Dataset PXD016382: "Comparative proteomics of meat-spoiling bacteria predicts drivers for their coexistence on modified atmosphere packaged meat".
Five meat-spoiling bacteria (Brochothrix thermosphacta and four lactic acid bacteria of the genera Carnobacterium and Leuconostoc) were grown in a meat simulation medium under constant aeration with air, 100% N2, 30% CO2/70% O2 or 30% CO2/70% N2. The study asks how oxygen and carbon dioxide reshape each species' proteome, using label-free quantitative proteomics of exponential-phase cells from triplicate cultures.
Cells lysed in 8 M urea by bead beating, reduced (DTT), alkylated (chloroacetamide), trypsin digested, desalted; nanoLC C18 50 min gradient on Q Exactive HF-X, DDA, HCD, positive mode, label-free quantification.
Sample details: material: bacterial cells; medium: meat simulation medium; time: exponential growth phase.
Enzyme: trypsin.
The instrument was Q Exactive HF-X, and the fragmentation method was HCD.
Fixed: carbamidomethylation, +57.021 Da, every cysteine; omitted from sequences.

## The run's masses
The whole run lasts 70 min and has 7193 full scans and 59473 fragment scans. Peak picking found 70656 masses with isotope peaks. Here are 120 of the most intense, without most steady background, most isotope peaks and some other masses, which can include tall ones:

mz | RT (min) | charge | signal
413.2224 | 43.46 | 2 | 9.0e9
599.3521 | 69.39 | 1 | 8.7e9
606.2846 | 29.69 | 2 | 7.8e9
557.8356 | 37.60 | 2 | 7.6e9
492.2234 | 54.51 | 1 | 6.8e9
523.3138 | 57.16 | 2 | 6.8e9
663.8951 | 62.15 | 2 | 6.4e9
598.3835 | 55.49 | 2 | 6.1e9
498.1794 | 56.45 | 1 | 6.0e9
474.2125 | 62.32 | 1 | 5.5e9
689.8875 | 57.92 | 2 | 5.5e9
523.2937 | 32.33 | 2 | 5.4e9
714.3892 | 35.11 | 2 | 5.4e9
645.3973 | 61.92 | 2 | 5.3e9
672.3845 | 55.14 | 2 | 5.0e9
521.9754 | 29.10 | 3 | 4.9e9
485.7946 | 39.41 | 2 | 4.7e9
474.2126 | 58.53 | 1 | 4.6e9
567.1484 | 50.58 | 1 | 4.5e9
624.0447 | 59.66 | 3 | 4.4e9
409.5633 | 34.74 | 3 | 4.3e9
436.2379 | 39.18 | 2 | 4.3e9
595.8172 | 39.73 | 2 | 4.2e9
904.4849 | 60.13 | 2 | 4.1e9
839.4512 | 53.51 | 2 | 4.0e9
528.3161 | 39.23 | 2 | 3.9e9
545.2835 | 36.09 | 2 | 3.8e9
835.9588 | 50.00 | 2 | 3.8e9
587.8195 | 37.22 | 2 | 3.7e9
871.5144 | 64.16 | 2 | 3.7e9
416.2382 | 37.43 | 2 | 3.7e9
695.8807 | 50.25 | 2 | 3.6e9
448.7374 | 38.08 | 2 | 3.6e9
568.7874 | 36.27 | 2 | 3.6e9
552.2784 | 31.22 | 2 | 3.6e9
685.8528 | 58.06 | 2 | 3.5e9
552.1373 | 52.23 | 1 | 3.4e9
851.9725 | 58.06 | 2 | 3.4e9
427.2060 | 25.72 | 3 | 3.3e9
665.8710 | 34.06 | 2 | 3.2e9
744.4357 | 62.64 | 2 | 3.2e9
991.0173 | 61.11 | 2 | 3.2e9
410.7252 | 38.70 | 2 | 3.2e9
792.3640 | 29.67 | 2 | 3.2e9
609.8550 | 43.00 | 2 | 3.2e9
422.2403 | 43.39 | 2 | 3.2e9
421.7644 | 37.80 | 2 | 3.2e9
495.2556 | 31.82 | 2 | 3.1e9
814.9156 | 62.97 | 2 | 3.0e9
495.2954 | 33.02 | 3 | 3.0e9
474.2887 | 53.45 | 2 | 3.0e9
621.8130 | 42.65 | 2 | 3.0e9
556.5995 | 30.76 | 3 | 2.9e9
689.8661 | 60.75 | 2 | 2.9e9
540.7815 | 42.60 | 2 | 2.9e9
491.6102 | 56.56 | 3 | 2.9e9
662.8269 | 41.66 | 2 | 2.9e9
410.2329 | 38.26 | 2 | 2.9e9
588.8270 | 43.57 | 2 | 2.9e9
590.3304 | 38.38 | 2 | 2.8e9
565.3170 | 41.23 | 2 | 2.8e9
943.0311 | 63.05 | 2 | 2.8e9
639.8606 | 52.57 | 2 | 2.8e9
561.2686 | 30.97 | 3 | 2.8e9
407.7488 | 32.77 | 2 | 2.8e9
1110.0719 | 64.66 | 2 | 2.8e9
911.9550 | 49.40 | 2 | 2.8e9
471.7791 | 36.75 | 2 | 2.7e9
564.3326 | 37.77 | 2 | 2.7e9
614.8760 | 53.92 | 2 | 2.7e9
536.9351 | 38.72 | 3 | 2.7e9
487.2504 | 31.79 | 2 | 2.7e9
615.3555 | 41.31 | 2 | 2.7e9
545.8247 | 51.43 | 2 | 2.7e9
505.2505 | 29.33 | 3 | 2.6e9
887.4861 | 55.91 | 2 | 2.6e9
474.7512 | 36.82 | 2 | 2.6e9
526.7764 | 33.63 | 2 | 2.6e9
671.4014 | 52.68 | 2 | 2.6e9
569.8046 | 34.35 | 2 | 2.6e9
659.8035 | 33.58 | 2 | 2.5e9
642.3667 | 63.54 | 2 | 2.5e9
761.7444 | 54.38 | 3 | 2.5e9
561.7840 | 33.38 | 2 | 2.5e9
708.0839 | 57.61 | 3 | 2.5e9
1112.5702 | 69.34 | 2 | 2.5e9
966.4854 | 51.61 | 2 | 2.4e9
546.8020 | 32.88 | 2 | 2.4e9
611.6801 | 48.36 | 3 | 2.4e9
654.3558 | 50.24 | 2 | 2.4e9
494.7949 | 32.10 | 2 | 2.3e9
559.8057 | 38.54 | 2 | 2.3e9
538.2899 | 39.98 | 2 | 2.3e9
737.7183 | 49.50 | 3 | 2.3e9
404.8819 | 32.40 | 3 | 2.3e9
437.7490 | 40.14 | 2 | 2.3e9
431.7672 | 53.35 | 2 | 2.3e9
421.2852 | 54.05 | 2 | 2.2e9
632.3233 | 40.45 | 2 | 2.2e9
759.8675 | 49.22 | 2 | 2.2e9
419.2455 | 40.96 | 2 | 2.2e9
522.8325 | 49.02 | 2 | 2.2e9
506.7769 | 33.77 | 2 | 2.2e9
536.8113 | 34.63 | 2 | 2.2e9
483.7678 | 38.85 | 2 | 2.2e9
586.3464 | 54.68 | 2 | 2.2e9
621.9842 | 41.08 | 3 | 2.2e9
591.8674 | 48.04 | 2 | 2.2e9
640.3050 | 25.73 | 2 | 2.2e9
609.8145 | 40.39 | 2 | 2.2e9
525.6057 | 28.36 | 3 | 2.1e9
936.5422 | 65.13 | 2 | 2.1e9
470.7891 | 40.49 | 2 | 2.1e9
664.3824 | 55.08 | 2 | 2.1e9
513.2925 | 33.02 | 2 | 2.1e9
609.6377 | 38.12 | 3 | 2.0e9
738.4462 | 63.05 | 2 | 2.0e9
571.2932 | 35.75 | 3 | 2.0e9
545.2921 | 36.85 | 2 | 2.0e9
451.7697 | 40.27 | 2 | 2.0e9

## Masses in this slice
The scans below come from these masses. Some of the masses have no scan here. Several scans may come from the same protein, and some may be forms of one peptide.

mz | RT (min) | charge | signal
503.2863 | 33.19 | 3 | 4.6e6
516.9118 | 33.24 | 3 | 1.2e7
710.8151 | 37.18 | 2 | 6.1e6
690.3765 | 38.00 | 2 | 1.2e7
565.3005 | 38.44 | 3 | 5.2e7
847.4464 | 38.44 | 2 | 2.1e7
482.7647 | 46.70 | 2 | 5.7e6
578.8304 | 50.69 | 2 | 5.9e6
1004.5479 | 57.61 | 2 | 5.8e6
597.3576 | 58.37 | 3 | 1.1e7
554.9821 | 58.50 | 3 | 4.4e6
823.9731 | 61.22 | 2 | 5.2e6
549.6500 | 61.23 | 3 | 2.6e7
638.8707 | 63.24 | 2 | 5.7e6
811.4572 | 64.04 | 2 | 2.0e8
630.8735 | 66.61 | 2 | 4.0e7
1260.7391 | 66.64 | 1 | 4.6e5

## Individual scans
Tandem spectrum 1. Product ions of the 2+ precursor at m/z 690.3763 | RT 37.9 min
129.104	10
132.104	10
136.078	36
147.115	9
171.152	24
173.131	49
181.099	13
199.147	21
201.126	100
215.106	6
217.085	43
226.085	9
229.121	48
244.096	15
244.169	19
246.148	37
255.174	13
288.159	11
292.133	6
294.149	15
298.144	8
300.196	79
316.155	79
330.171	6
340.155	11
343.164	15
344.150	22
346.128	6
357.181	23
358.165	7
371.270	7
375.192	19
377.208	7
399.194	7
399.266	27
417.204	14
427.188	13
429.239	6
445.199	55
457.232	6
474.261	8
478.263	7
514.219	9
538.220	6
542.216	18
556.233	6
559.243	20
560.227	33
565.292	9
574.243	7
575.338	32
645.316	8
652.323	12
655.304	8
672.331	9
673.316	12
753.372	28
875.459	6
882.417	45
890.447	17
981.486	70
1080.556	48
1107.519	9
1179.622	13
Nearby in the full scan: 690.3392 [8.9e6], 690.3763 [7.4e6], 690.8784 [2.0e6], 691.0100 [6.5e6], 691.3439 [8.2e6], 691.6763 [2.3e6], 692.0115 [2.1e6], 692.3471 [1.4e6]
Putative peptide: SLVVVETSSTTEK, confident
Protein: Uncharacterized protein (CKN69_11345, A0A5F0MCN4)
Fragment assignments:
y1-H2O	129.104
y1	147.115
a2	173.131
b2	201.126
b3	300.196
int(VET)	330.171
a4	371.270
y3	377.208
b4	399.266
int(VETS)	417.204
int(VVET)	429.239
y5	565.292
y6	652.323
y7	753.372
y8	882.417
y9	981.486
y10	1080.556
y11	1179.622

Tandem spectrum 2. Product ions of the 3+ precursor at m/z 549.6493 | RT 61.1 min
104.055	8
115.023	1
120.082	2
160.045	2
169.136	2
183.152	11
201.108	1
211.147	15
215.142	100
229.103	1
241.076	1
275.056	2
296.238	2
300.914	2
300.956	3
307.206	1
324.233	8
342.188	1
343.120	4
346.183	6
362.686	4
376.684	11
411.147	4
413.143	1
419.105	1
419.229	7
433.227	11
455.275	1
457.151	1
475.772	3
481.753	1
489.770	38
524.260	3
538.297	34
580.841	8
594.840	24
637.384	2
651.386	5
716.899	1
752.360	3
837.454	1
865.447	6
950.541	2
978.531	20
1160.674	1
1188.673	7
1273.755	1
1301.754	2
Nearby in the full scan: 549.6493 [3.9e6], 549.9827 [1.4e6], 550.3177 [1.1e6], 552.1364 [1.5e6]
Putative peptide: TERHPMILPIIMPV, confident
Protein: Ribonuclease J (rnj, A0A2R8A0Y3)
Fragment assignments:
imm(M)	104.055
int(LP-CO)	183.152
int(PM-CO)	201.108
int(LP)	211.147
y2	215.142
int(PM)	229.103
int(ILP)	324.233
int(PMI)	342.188
y3	346.183
b6++	376.684
b7++	433.227
int(PMIL)	455.275
b8++	489.770
b4	524.260
b9++	538.297
b10++	594.840
b11++	651.386
b12++	716.899
b6	752.360
a7	837.454
b7	865.447
a8	950.541
b8	978.531
a10	1160.674
b10	1188.673
a11	1273.755
b11	1301.754

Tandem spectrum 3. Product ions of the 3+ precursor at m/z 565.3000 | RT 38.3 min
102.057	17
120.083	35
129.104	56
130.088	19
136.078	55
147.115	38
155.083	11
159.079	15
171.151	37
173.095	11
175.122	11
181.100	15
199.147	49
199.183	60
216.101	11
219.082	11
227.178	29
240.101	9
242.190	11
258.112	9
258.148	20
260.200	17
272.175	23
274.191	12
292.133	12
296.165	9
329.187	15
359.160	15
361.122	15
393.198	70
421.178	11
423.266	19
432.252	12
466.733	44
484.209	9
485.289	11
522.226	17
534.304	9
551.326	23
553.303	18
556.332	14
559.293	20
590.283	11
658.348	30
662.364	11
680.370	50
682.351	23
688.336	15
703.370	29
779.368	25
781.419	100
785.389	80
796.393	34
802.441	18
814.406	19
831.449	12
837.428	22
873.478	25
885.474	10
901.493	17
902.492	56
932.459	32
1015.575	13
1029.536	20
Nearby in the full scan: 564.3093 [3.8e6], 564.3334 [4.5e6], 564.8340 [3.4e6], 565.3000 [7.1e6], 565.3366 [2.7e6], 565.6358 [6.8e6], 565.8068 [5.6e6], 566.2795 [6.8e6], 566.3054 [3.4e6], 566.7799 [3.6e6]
Putative peptide: EALKEENVTEQYIK, confident
Protein: Ribonuclease J (rnj, A0A2R8A0Y3)
Fragment assignments:
a1	102.057
y1-H2O	129.104
y1-NH3	130.088
imm(Y)	136.078
y1	147.115
a2	173.095
y2-H2O	242.190
y2	260.200
b3-H2O	296.165
int(TEQ)	359.160
int(EQY)	421.178
y3	423.266
int(TEQY)	522.226
y4-NH3	534.304
y4	551.326
b5-H2O	553.303
prec-H2O+++	559.293
y5-H2O	662.364
y5	680.370
b6-H2O	682.351
y6	781.419
b7-H2O	796.393
b7	814.406
Another precursor seems to contribute: DMNLPEPSTK, charge 2, m/z 566.28; its peaks: b3 361.122, y4 432.252, y6 658.348, y8 885.474

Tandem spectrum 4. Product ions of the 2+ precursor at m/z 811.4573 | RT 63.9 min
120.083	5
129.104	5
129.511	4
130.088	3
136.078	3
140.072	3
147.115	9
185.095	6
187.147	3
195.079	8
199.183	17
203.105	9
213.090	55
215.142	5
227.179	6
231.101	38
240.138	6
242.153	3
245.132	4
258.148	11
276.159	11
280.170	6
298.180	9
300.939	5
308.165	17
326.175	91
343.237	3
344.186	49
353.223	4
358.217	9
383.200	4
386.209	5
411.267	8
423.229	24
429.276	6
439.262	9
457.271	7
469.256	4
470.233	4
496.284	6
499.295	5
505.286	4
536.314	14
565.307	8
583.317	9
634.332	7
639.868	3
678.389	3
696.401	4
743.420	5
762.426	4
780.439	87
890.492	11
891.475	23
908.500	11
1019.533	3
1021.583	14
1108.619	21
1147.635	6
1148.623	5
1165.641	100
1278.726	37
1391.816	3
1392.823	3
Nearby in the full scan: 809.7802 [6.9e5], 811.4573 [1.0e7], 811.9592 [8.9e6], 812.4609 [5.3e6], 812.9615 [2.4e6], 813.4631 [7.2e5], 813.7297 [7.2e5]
Putative peptide: ETIIGSLQPFLFEK, confident
Protein: Ribonuclease J (rnj, A0A2R8A0Y3)
Fragment assignments:
imm(F)	120.083
y1-H2O	129.104
y1-NH3	130.088
y1	147.115
int(TI-CO)	187.147
int(II-CO)	199.183
a2	203.105
b2-H2O	213.090
int(TI)	215.142
int(II)	227.179
b2	231.101
int(LQ)	242.153
int(PF)	245.132
y2-H2O	258.148
y2	276.159
b3-H2O	326.175
b3	344.186
int(PFL)	358.217
int(GSLQ)	386.209
y3	423.229
a4	429.276
b4-H2O	439.262
b4	457.271
b5-H2O	496.284
int(PFLF)	505.286
y4	536.314
int(PFLFE)	634.332
y11++	639.868
y6-H2O	762.426
y6	780.439
y7-H2O	890.492
y7-NH3	891.475
y7	908.500
y8	1021.583
y9	1108.619
y10-H2O	1147.635
y10-NH3	1148.623
y10	1165.641
y11	1278.726
y12	1391.816
y12 M+1	1392.823

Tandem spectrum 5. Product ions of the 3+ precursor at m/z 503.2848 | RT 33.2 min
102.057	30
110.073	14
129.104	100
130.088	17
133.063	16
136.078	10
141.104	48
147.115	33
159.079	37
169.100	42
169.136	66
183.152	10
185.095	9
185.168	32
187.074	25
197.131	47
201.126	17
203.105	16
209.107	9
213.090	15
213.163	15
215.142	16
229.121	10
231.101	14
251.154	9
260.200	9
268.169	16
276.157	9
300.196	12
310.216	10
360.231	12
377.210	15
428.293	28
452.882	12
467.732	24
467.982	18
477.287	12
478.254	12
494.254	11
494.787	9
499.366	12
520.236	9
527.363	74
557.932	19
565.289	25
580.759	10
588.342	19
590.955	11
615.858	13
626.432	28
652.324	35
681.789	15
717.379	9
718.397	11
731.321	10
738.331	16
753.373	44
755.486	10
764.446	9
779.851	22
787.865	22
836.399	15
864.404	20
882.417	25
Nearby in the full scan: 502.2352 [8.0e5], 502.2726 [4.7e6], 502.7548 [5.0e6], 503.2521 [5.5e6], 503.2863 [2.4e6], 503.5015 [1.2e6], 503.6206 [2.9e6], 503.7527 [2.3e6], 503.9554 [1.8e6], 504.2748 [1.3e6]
Compared with scan 1, the neutral mass is about 128.09 Da heavier. Recurring here: scan 1's y1, y3, y5, y6, y7 and y8. Shifted by that mass: that scan's b3 to 428.293 (b4 here), b4 to 527.363 (b5 here).
Putative peptide: KSLVVVETSSTTEK, confident
Protein: Uncharacterized protein (CKN69_11345, A0A5F0MCN4)
Fragment assignments:
imm(E)	102.057
y1-H2O	129.104
y1-NH3	130.088
y1	147.115
y2	276.157
int(SLV)	300.196
y3	377.210
b4	428.293
y4	478.254
a5	499.366
b5	527.363
y5	565.289
b6	626.432
y6	652.324
y7	753.373
y8-H2O	864.404
y8	882.417

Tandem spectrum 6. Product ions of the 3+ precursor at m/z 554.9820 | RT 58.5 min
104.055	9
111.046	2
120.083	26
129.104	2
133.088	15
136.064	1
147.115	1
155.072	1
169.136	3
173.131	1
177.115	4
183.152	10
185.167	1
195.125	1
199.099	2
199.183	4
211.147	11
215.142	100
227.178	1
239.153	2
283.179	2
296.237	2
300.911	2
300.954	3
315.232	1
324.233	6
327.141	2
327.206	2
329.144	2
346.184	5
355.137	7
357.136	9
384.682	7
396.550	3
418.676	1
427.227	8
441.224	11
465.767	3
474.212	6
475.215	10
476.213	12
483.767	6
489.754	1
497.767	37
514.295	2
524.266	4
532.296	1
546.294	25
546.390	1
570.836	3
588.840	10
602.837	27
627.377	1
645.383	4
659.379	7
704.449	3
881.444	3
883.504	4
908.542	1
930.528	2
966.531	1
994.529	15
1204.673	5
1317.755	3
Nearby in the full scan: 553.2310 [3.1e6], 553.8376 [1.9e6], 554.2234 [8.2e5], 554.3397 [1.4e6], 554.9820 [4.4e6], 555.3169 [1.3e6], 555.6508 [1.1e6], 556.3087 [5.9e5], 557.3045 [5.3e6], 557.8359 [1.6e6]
Against scan 2, this peptide measures about 16.00 Da heavier. Shared peaks include that scan's b4, y2 and y3. Shifted by that mass, divided by the ion's charge: scan 2's b6++ to 384.682, b7 to 881.444, b7++ to 441.224, b8 to 994.529, b8++ to 497.767.
Putative peptide: TERHPM(ox)ILPIIMPV, confident
Protein: Ribonuclease J (rnj, A0A2R8A0Y3)
Fragment assignments:
imm(M)	104.055
int(LP-CO)	183.152
int(IL-CO)	199.183
int(LP)	211.147
y2	215.142
int(IL)	227.178
int(ILP)	324.233
y3	346.184
b6++	384.682
b7++	441.224
b8++	497.767
b4	524.266
b9++	546.294
b10++	602.837
b11++	659.379
b7	881.444
b8-CH4SO	930.528
a8	966.531
b8	994.529
b10	1204.673
b11	1317.755

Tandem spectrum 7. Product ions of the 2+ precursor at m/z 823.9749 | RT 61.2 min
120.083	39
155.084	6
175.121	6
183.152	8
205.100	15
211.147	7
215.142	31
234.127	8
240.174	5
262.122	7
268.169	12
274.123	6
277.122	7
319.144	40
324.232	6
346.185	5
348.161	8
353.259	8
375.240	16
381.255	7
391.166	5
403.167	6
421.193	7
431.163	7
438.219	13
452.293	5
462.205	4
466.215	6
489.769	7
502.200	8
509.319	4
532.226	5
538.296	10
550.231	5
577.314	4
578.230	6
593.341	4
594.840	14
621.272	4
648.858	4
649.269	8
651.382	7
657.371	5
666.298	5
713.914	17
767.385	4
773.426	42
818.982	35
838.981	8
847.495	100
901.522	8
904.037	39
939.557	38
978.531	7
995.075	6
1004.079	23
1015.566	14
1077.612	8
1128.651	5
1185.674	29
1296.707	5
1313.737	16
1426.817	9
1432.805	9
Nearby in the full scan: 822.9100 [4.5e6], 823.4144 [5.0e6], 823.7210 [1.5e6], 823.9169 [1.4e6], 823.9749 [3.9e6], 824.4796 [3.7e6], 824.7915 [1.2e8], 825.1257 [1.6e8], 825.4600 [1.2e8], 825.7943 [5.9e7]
Same neutral mass as scan 2, in a different charge state and at about the same time. Recurring here: that scan's b8, b8++, b9++, b10++, b11++, y2 and y3.
Putative peptide: TERHPMILPIIMPV, probable
Protein: Ribonuclease J (rnj, A0A2R8A0Y3)
Fragment assignments:
y2	215.142
y3	346.185
b8++	489.769
b9++	538.296
b10++	594.840
b11++	651.382
b8	978.531
b12	1432.805
Another precursor seems to contribute: FGNFEAIGPILQGLNKPVSDLSR, charge 3, m/z 824.79; its peaks: y1 175.121, b2 205.100, b3 319.144, y3 375.240, b4 466.215, b6 666.298, y7 773.426, y8 901.522, y9 1015.566, y10 1128.651, y11 1185.674, y12 1313.737, y13 1426.817

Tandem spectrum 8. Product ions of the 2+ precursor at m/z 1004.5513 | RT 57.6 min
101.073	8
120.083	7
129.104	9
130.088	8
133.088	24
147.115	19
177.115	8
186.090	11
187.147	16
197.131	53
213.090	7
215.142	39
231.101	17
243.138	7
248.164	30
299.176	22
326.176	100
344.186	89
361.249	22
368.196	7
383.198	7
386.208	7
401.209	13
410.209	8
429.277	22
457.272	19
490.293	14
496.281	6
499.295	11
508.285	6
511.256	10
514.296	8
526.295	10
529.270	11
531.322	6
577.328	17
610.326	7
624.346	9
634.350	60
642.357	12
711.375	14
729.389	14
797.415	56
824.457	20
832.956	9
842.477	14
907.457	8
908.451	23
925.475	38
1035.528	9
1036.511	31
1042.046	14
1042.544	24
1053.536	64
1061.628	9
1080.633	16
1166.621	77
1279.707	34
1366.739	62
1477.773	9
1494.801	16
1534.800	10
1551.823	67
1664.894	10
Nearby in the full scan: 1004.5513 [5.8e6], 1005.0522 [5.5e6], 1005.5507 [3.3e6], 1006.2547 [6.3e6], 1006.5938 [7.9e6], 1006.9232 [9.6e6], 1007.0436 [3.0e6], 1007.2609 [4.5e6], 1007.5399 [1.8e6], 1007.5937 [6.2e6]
Putative peptide: ETIIGSQLPFLFEKTER, possible
Fragment assignments:
imm(Q)	101.073
imm(F)	120.083
b2-H2O	213.090
b2	231.101
b3-H2O	326.176
b3	344.186
int(IGSQ)	386.208
a4	429.277
b4	457.272
b5-H2O	496.281
b5	514.296
y8-H2O++	526.295
b7-H2O	711.375
b7	729.389
b8-H2O	824.457
y14++	832.956
b8	842.477
y9	1166.621
y10	1279.707
y12-NH3	1477.773
y12	1494.801
y13-NH3	1534.800
y13	1551.823
y14	1664.894

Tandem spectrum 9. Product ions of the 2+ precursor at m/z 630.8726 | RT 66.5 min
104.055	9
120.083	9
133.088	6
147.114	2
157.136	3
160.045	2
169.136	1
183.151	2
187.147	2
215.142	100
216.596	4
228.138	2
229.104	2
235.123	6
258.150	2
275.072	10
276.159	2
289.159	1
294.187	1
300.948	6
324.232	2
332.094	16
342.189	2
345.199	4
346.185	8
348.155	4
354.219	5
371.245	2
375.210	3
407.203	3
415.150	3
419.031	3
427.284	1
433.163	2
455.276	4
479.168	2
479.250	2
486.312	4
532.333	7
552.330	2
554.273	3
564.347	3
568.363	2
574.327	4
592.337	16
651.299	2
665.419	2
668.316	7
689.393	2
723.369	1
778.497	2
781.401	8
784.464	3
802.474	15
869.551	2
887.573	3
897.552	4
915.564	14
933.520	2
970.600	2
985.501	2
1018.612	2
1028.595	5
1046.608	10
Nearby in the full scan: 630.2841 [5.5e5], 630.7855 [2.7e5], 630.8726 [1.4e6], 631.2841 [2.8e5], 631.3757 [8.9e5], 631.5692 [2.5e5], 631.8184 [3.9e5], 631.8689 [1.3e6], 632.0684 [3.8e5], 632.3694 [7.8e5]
Against scan 2, this peptide measures about 386.20 Da lighter. Recurring here: that scan's y2 and y3. Moved by the same mass, divided by the ion's charge: that scan's b7 to 479.250 (b4 here), b8 to 592.337 (b5 here), b9++ to 345.199 (b6++ here), b10 to 802.474 (b7 here), b11 to 915.564 (b8 here).
Putative peptide: HPMILPIIMPV, confident
Protein: Ribonuclease J (rnj, A0A2R8A0Y3)
Fragment assignments:
imm(M)	104.055
y2	215.142
int(PM)	229.104
b2	235.123
int(ILP)	324.232
int(PMI)	342.189
b6++	345.199
y3	346.185
b3-H2O	348.155
int(PMIL)	455.276
b4	479.250
int(PMILP)	552.330
b5-H2O	574.327
b5	592.337
int(PMILPI)	665.419
b6	689.393
b7-H2O	784.464
b7	802.474
a8	887.573
b8-H2O	897.552
b8	915.564
a9	1018.612
b9-H2O	1028.595
b9	1046.608

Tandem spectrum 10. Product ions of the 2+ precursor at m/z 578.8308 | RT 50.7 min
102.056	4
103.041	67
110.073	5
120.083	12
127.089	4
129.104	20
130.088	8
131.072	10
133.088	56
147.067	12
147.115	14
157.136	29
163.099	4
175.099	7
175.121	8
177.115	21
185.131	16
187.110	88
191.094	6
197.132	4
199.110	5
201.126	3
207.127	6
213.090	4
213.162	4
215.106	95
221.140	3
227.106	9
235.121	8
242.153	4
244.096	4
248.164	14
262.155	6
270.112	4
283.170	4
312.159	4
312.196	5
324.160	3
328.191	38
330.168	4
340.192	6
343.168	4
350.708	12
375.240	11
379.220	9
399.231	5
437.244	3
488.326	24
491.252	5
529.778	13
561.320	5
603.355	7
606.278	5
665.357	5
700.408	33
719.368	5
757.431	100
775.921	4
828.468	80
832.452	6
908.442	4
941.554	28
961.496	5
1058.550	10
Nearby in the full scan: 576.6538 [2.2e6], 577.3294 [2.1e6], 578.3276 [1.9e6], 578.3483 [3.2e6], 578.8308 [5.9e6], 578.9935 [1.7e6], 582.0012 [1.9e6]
Putative peptide: DVLAGPDILSR via the M+1 peak, confident
Protein: Ribonuclease J (rnj, A0A2R8A0Y3)
Fragment assignments:
int(LA-CO)	157.136
y1	175.121
int(LA)	185.131
a2	187.110
int(LS)	201.126
int(PD)	213.090
int(VL)	213.162
b2	215.106
int(LAG)	242.153
y2	262.155
int(GPD)	270.112
b3	328.191
y6++	350.708
y3	375.240
y7++	379.220
b4	399.231
y4	488.326
y5	603.355
y6	700.408
y7	757.431
y8	828.468
y9	941.554

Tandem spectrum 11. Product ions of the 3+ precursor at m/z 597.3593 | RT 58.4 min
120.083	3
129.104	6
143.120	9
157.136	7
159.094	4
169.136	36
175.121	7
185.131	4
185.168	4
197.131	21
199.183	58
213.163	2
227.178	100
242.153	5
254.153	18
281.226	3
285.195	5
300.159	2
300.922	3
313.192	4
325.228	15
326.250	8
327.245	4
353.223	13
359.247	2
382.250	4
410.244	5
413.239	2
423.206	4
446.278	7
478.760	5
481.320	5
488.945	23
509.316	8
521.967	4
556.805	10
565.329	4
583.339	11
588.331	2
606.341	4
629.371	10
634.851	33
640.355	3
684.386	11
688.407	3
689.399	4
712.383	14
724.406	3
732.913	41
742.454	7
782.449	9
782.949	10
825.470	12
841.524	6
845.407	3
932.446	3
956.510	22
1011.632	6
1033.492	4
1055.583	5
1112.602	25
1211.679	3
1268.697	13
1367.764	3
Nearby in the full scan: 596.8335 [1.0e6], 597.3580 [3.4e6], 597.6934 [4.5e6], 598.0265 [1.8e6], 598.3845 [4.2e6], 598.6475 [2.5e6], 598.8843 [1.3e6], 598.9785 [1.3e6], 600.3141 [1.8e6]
Putative peptide: ILVPVGVGVMIEHSAIR, confident
Protein: Uncharacterized protein (CKN69_11345, A0A5F0MCN4)
Fragment assignments:
int(AI-CO)	157.136
int(VP-CO)	169.136
y1	175.121
int(AI)	185.131
int(LV-CO)	185.168
int(VP)	197.131
a2	199.183
int(LV)	213.163
b2	227.178
int(PVG)	254.153
int(VGVG)	313.192
b3	326.250
int(VPVG)	353.223
y3	359.247
int(PVGVG)	410.244
y7++	413.239
y4	446.278
y8++	478.760
y14+++	488.945
int(PVGVGV)	509.316
y15+++	521.967
y10++	556.805
y5-H2O	565.329
y5	583.339
y11++	606.341
y12++	634.851
y13++	684.386
y6	712.383
y14-NH3++	724.406
y14++	732.913
y15++	782.449
y15++ M+1	782.949
y7	825.470
y8	956.510
y9	1055.583
y10	1112.602
y11	1211.679
y12	1268.697
y13	1367.764

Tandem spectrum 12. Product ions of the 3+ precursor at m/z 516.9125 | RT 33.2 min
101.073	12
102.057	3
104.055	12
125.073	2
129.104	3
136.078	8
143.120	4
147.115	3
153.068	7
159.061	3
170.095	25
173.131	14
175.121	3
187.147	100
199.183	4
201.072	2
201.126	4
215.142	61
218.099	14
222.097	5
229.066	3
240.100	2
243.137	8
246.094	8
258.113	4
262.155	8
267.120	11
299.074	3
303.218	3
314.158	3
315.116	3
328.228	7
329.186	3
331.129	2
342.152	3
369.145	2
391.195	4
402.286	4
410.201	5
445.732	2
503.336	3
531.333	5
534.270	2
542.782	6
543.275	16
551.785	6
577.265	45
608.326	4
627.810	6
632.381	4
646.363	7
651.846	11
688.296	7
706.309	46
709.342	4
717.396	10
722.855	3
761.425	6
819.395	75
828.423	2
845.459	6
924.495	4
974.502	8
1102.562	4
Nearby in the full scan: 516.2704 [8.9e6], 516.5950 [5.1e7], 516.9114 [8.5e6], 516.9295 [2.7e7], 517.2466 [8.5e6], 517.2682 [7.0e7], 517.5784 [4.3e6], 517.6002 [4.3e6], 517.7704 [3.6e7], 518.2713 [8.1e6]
Putative peptide: MYSDQYEESIRK, probable
Protein: Uncharacterized protein (CKN69_11345, A0A5F0MCN4)
Fragment assignments:
imm(Q)	101.073
imm(E)	102.057
imm(M)	104.055
y1-H2O	129.104
imm(Y)	136.078
y1	147.115
a2	267.120
y2	303.218
y4	503.336
y10++	627.810
y5	632.381
y11++	709.342
y6	761.425
y7	924.495
Another precursor seems to contribute: NMSIQEQADEVRK, charge 3, m/z 516.59; its peaks: b2 246.094, y3 402.286, y4 531.333, y5 646.363, y6 717.396, y7 845.459, y8 974.502, y9 1102.562

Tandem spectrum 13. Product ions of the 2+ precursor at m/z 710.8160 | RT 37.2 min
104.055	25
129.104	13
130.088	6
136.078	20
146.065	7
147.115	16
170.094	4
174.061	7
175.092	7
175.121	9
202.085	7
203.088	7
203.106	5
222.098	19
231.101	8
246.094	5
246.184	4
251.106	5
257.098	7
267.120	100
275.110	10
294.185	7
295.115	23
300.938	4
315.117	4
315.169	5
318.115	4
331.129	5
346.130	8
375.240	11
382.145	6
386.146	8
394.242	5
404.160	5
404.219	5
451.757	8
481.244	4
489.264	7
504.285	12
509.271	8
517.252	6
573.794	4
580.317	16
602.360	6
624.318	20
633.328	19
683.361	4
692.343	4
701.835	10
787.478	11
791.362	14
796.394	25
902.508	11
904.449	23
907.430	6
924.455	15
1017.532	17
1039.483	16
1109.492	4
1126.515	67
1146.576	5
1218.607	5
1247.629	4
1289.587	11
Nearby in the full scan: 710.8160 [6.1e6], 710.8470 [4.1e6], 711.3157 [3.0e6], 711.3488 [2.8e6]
Compared with scan 12, the neutral mass is about 128.10 Da lighter. Moved by the same mass: scan 12's y2 to 175.121 (y1 here), y4 to 375.240 (y3 here), y5 to 504.285 (y4 here), y6 to 633.328 (y5 here), y7 to 796.394 (y6 here).
Putative peptide: MYSDQYEESIR, confident
Protein: Uncharacterized protein (CKN69_11345, A0A5F0MCN4)
Fragment assignments:
imm(M)	104.055
imm(Y)	136.078
y1	175.121
int(YS)	251.106
a2	267.120
b2	295.115
int(SDQ)	331.129
int(EES)	346.130
y3	375.240
b3	382.145
y4	504.285
y5	633.328
y6	796.394
y7-NH3	907.430
y7	924.455
y8	1039.483
y9-NH3	1109.492
y9	1126.515
y10	1289.587

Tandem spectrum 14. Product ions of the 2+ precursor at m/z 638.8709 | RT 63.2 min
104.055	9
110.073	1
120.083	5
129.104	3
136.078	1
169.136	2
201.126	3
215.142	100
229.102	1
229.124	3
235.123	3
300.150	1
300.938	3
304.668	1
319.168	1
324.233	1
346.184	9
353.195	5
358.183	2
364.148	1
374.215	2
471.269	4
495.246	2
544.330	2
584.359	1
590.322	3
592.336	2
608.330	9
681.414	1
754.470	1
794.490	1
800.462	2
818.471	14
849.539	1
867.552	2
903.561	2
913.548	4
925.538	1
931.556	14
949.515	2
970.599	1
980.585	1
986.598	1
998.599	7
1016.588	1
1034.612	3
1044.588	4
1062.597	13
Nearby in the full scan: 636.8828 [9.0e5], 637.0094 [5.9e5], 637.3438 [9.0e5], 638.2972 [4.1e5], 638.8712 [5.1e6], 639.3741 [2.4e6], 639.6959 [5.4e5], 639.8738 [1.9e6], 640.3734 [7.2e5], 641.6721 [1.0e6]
Against scan 9, the neutral mass is about 16.00 Da heavier. Shared peaks include that scan's b2, y2 and y3. Moved by the same mass, divided by the ion's charge: that scan's b4 to 495.246, b5 to 608.330, b6++ to 353.195, b7 to 818.471, b8 to 931.556.
Putative peptide: HPM(ox)ILPIIMPV, confident
Protein: Ribonuclease J (rnj, A0A2R8A0Y3)
Fragment assignments:
imm(M)	104.055
imm(H)	110.073
y2	215.142
int(MP)	229.102
b2	235.123
b5++	304.668
int(ILP)	324.233
y3	346.184
b6++	353.195
int(PM(ox)I)	358.183
b3-H2O	364.148
int(M(ox)IL)	374.215
int(PM(ox)IL)	471.269
b4	495.246
b5-CH4SO	544.330
b5-H2O	590.322
b5	608.330
int(PM(ox)ILPI)	681.414
b7-CH4SO	754.470
b7-H2O	800.462
b7	818.471
b8-CH4SO	867.552
a8	903.561
b8-H2O	913.548
b8	931.556
b9-CH4SO	998.599
b9-H2O	1044.588
b9	1062.597

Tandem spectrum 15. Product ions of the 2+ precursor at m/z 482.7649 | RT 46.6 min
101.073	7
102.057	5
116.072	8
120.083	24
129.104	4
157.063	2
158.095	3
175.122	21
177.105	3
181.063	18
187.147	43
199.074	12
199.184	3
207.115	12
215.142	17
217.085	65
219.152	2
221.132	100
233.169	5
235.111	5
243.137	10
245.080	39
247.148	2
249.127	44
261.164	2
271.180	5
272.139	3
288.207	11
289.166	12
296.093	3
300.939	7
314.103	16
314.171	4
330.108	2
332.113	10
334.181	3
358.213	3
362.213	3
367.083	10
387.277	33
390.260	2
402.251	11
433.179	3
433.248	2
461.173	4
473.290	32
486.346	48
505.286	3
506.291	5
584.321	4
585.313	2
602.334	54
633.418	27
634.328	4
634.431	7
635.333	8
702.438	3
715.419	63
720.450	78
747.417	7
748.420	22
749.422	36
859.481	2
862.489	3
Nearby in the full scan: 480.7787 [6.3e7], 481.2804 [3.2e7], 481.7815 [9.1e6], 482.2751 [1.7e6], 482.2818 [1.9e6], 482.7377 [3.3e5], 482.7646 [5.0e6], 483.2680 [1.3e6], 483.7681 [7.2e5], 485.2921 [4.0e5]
Putative peptide: DESFVVIR, confident
Protein: Uncharacterized protein (CKN69_11345, A0A5F0MCN4)
Fragment assignments:
imm(E)	102.057
imm(F)	120.083
y1-NH3	158.095
y1	175.122
a2	217.085
b2	245.080
y2-NH3	271.180
y2	288.207
b3-H2O	314.103
b3	332.113
int(SFV)	334.181
y3	387.277
int(SFVV)	433.248
b4-H2O	461.173
y4	486.346
y5	633.418
y6-H2O	702.438
y6	720.450
Another precursor seems to contribute: TFIEALGGR, charge 2, m/z 482.27; its peaks: b2 249.127, y3 289.166, b3 362.213, y4 402.251, y5 473.290, y6 602.334, y7 715.419, y8 862.489

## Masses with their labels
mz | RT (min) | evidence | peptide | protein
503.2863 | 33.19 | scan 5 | KSLVVVETSSTTEK | Uncharacterized protein (A0A5F0MCN4)
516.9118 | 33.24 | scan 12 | MYSDQYEESIRK | Uncharacterized protein (A0A5F0MCN4)
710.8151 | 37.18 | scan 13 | MYSDQYEESIR | Uncharacterized protein (A0A5F0MCN4)
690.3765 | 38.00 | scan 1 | SLVVVETSSTTEK | Uncharacterized protein (A0A5F0MCN4)
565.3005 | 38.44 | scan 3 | EALKEENVTEQYIK | rnj
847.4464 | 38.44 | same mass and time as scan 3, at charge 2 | EALKEENVTEQYIK | rnj
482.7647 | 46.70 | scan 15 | DESFVVIR | Uncharacterized protein (A0A5F0MCN4)
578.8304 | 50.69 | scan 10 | DVLAGPDILSR via the M+1 peak | rnj
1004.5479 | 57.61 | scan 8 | ETIIGSQLPFLFEKTER (uncertain) | -
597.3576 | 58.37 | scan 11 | ILVPVGVGVMIEHSAIR | Uncharacterized protein (A0A5F0MCN4)
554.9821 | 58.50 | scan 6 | TERHPM(ox)ILPIIMPV | rnj
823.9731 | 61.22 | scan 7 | TERHPMILPIIMPV | rnj
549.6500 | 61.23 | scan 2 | TERHPMILPIIMPV | rnj
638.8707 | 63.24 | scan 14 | HPM(ox)ILPIIMPV | rnj
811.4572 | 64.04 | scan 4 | ETIIGSLQPFLFEK | rnj
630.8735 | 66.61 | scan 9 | HPMILPIIMPV | rnj
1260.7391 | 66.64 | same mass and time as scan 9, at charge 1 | HPMILPIIMPV | rnj

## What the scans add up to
- Scans 1, 5, 11, 12, 13 and 15: 6 peptides of Uncharacterized protein (CKN69_11345, A0A5F0MCN4). These scans cover residues 110-123, 169-176, 184-200 and 219-230 of its 247 residues.
- Scans 2, 3, 4, 6, 7, 9, 10 and 14: 5 peptides of Ribonuclease J (rnj, A0A2R8A0Y3). These scans cover residues 480-490 and 515-556 of its 556 residues.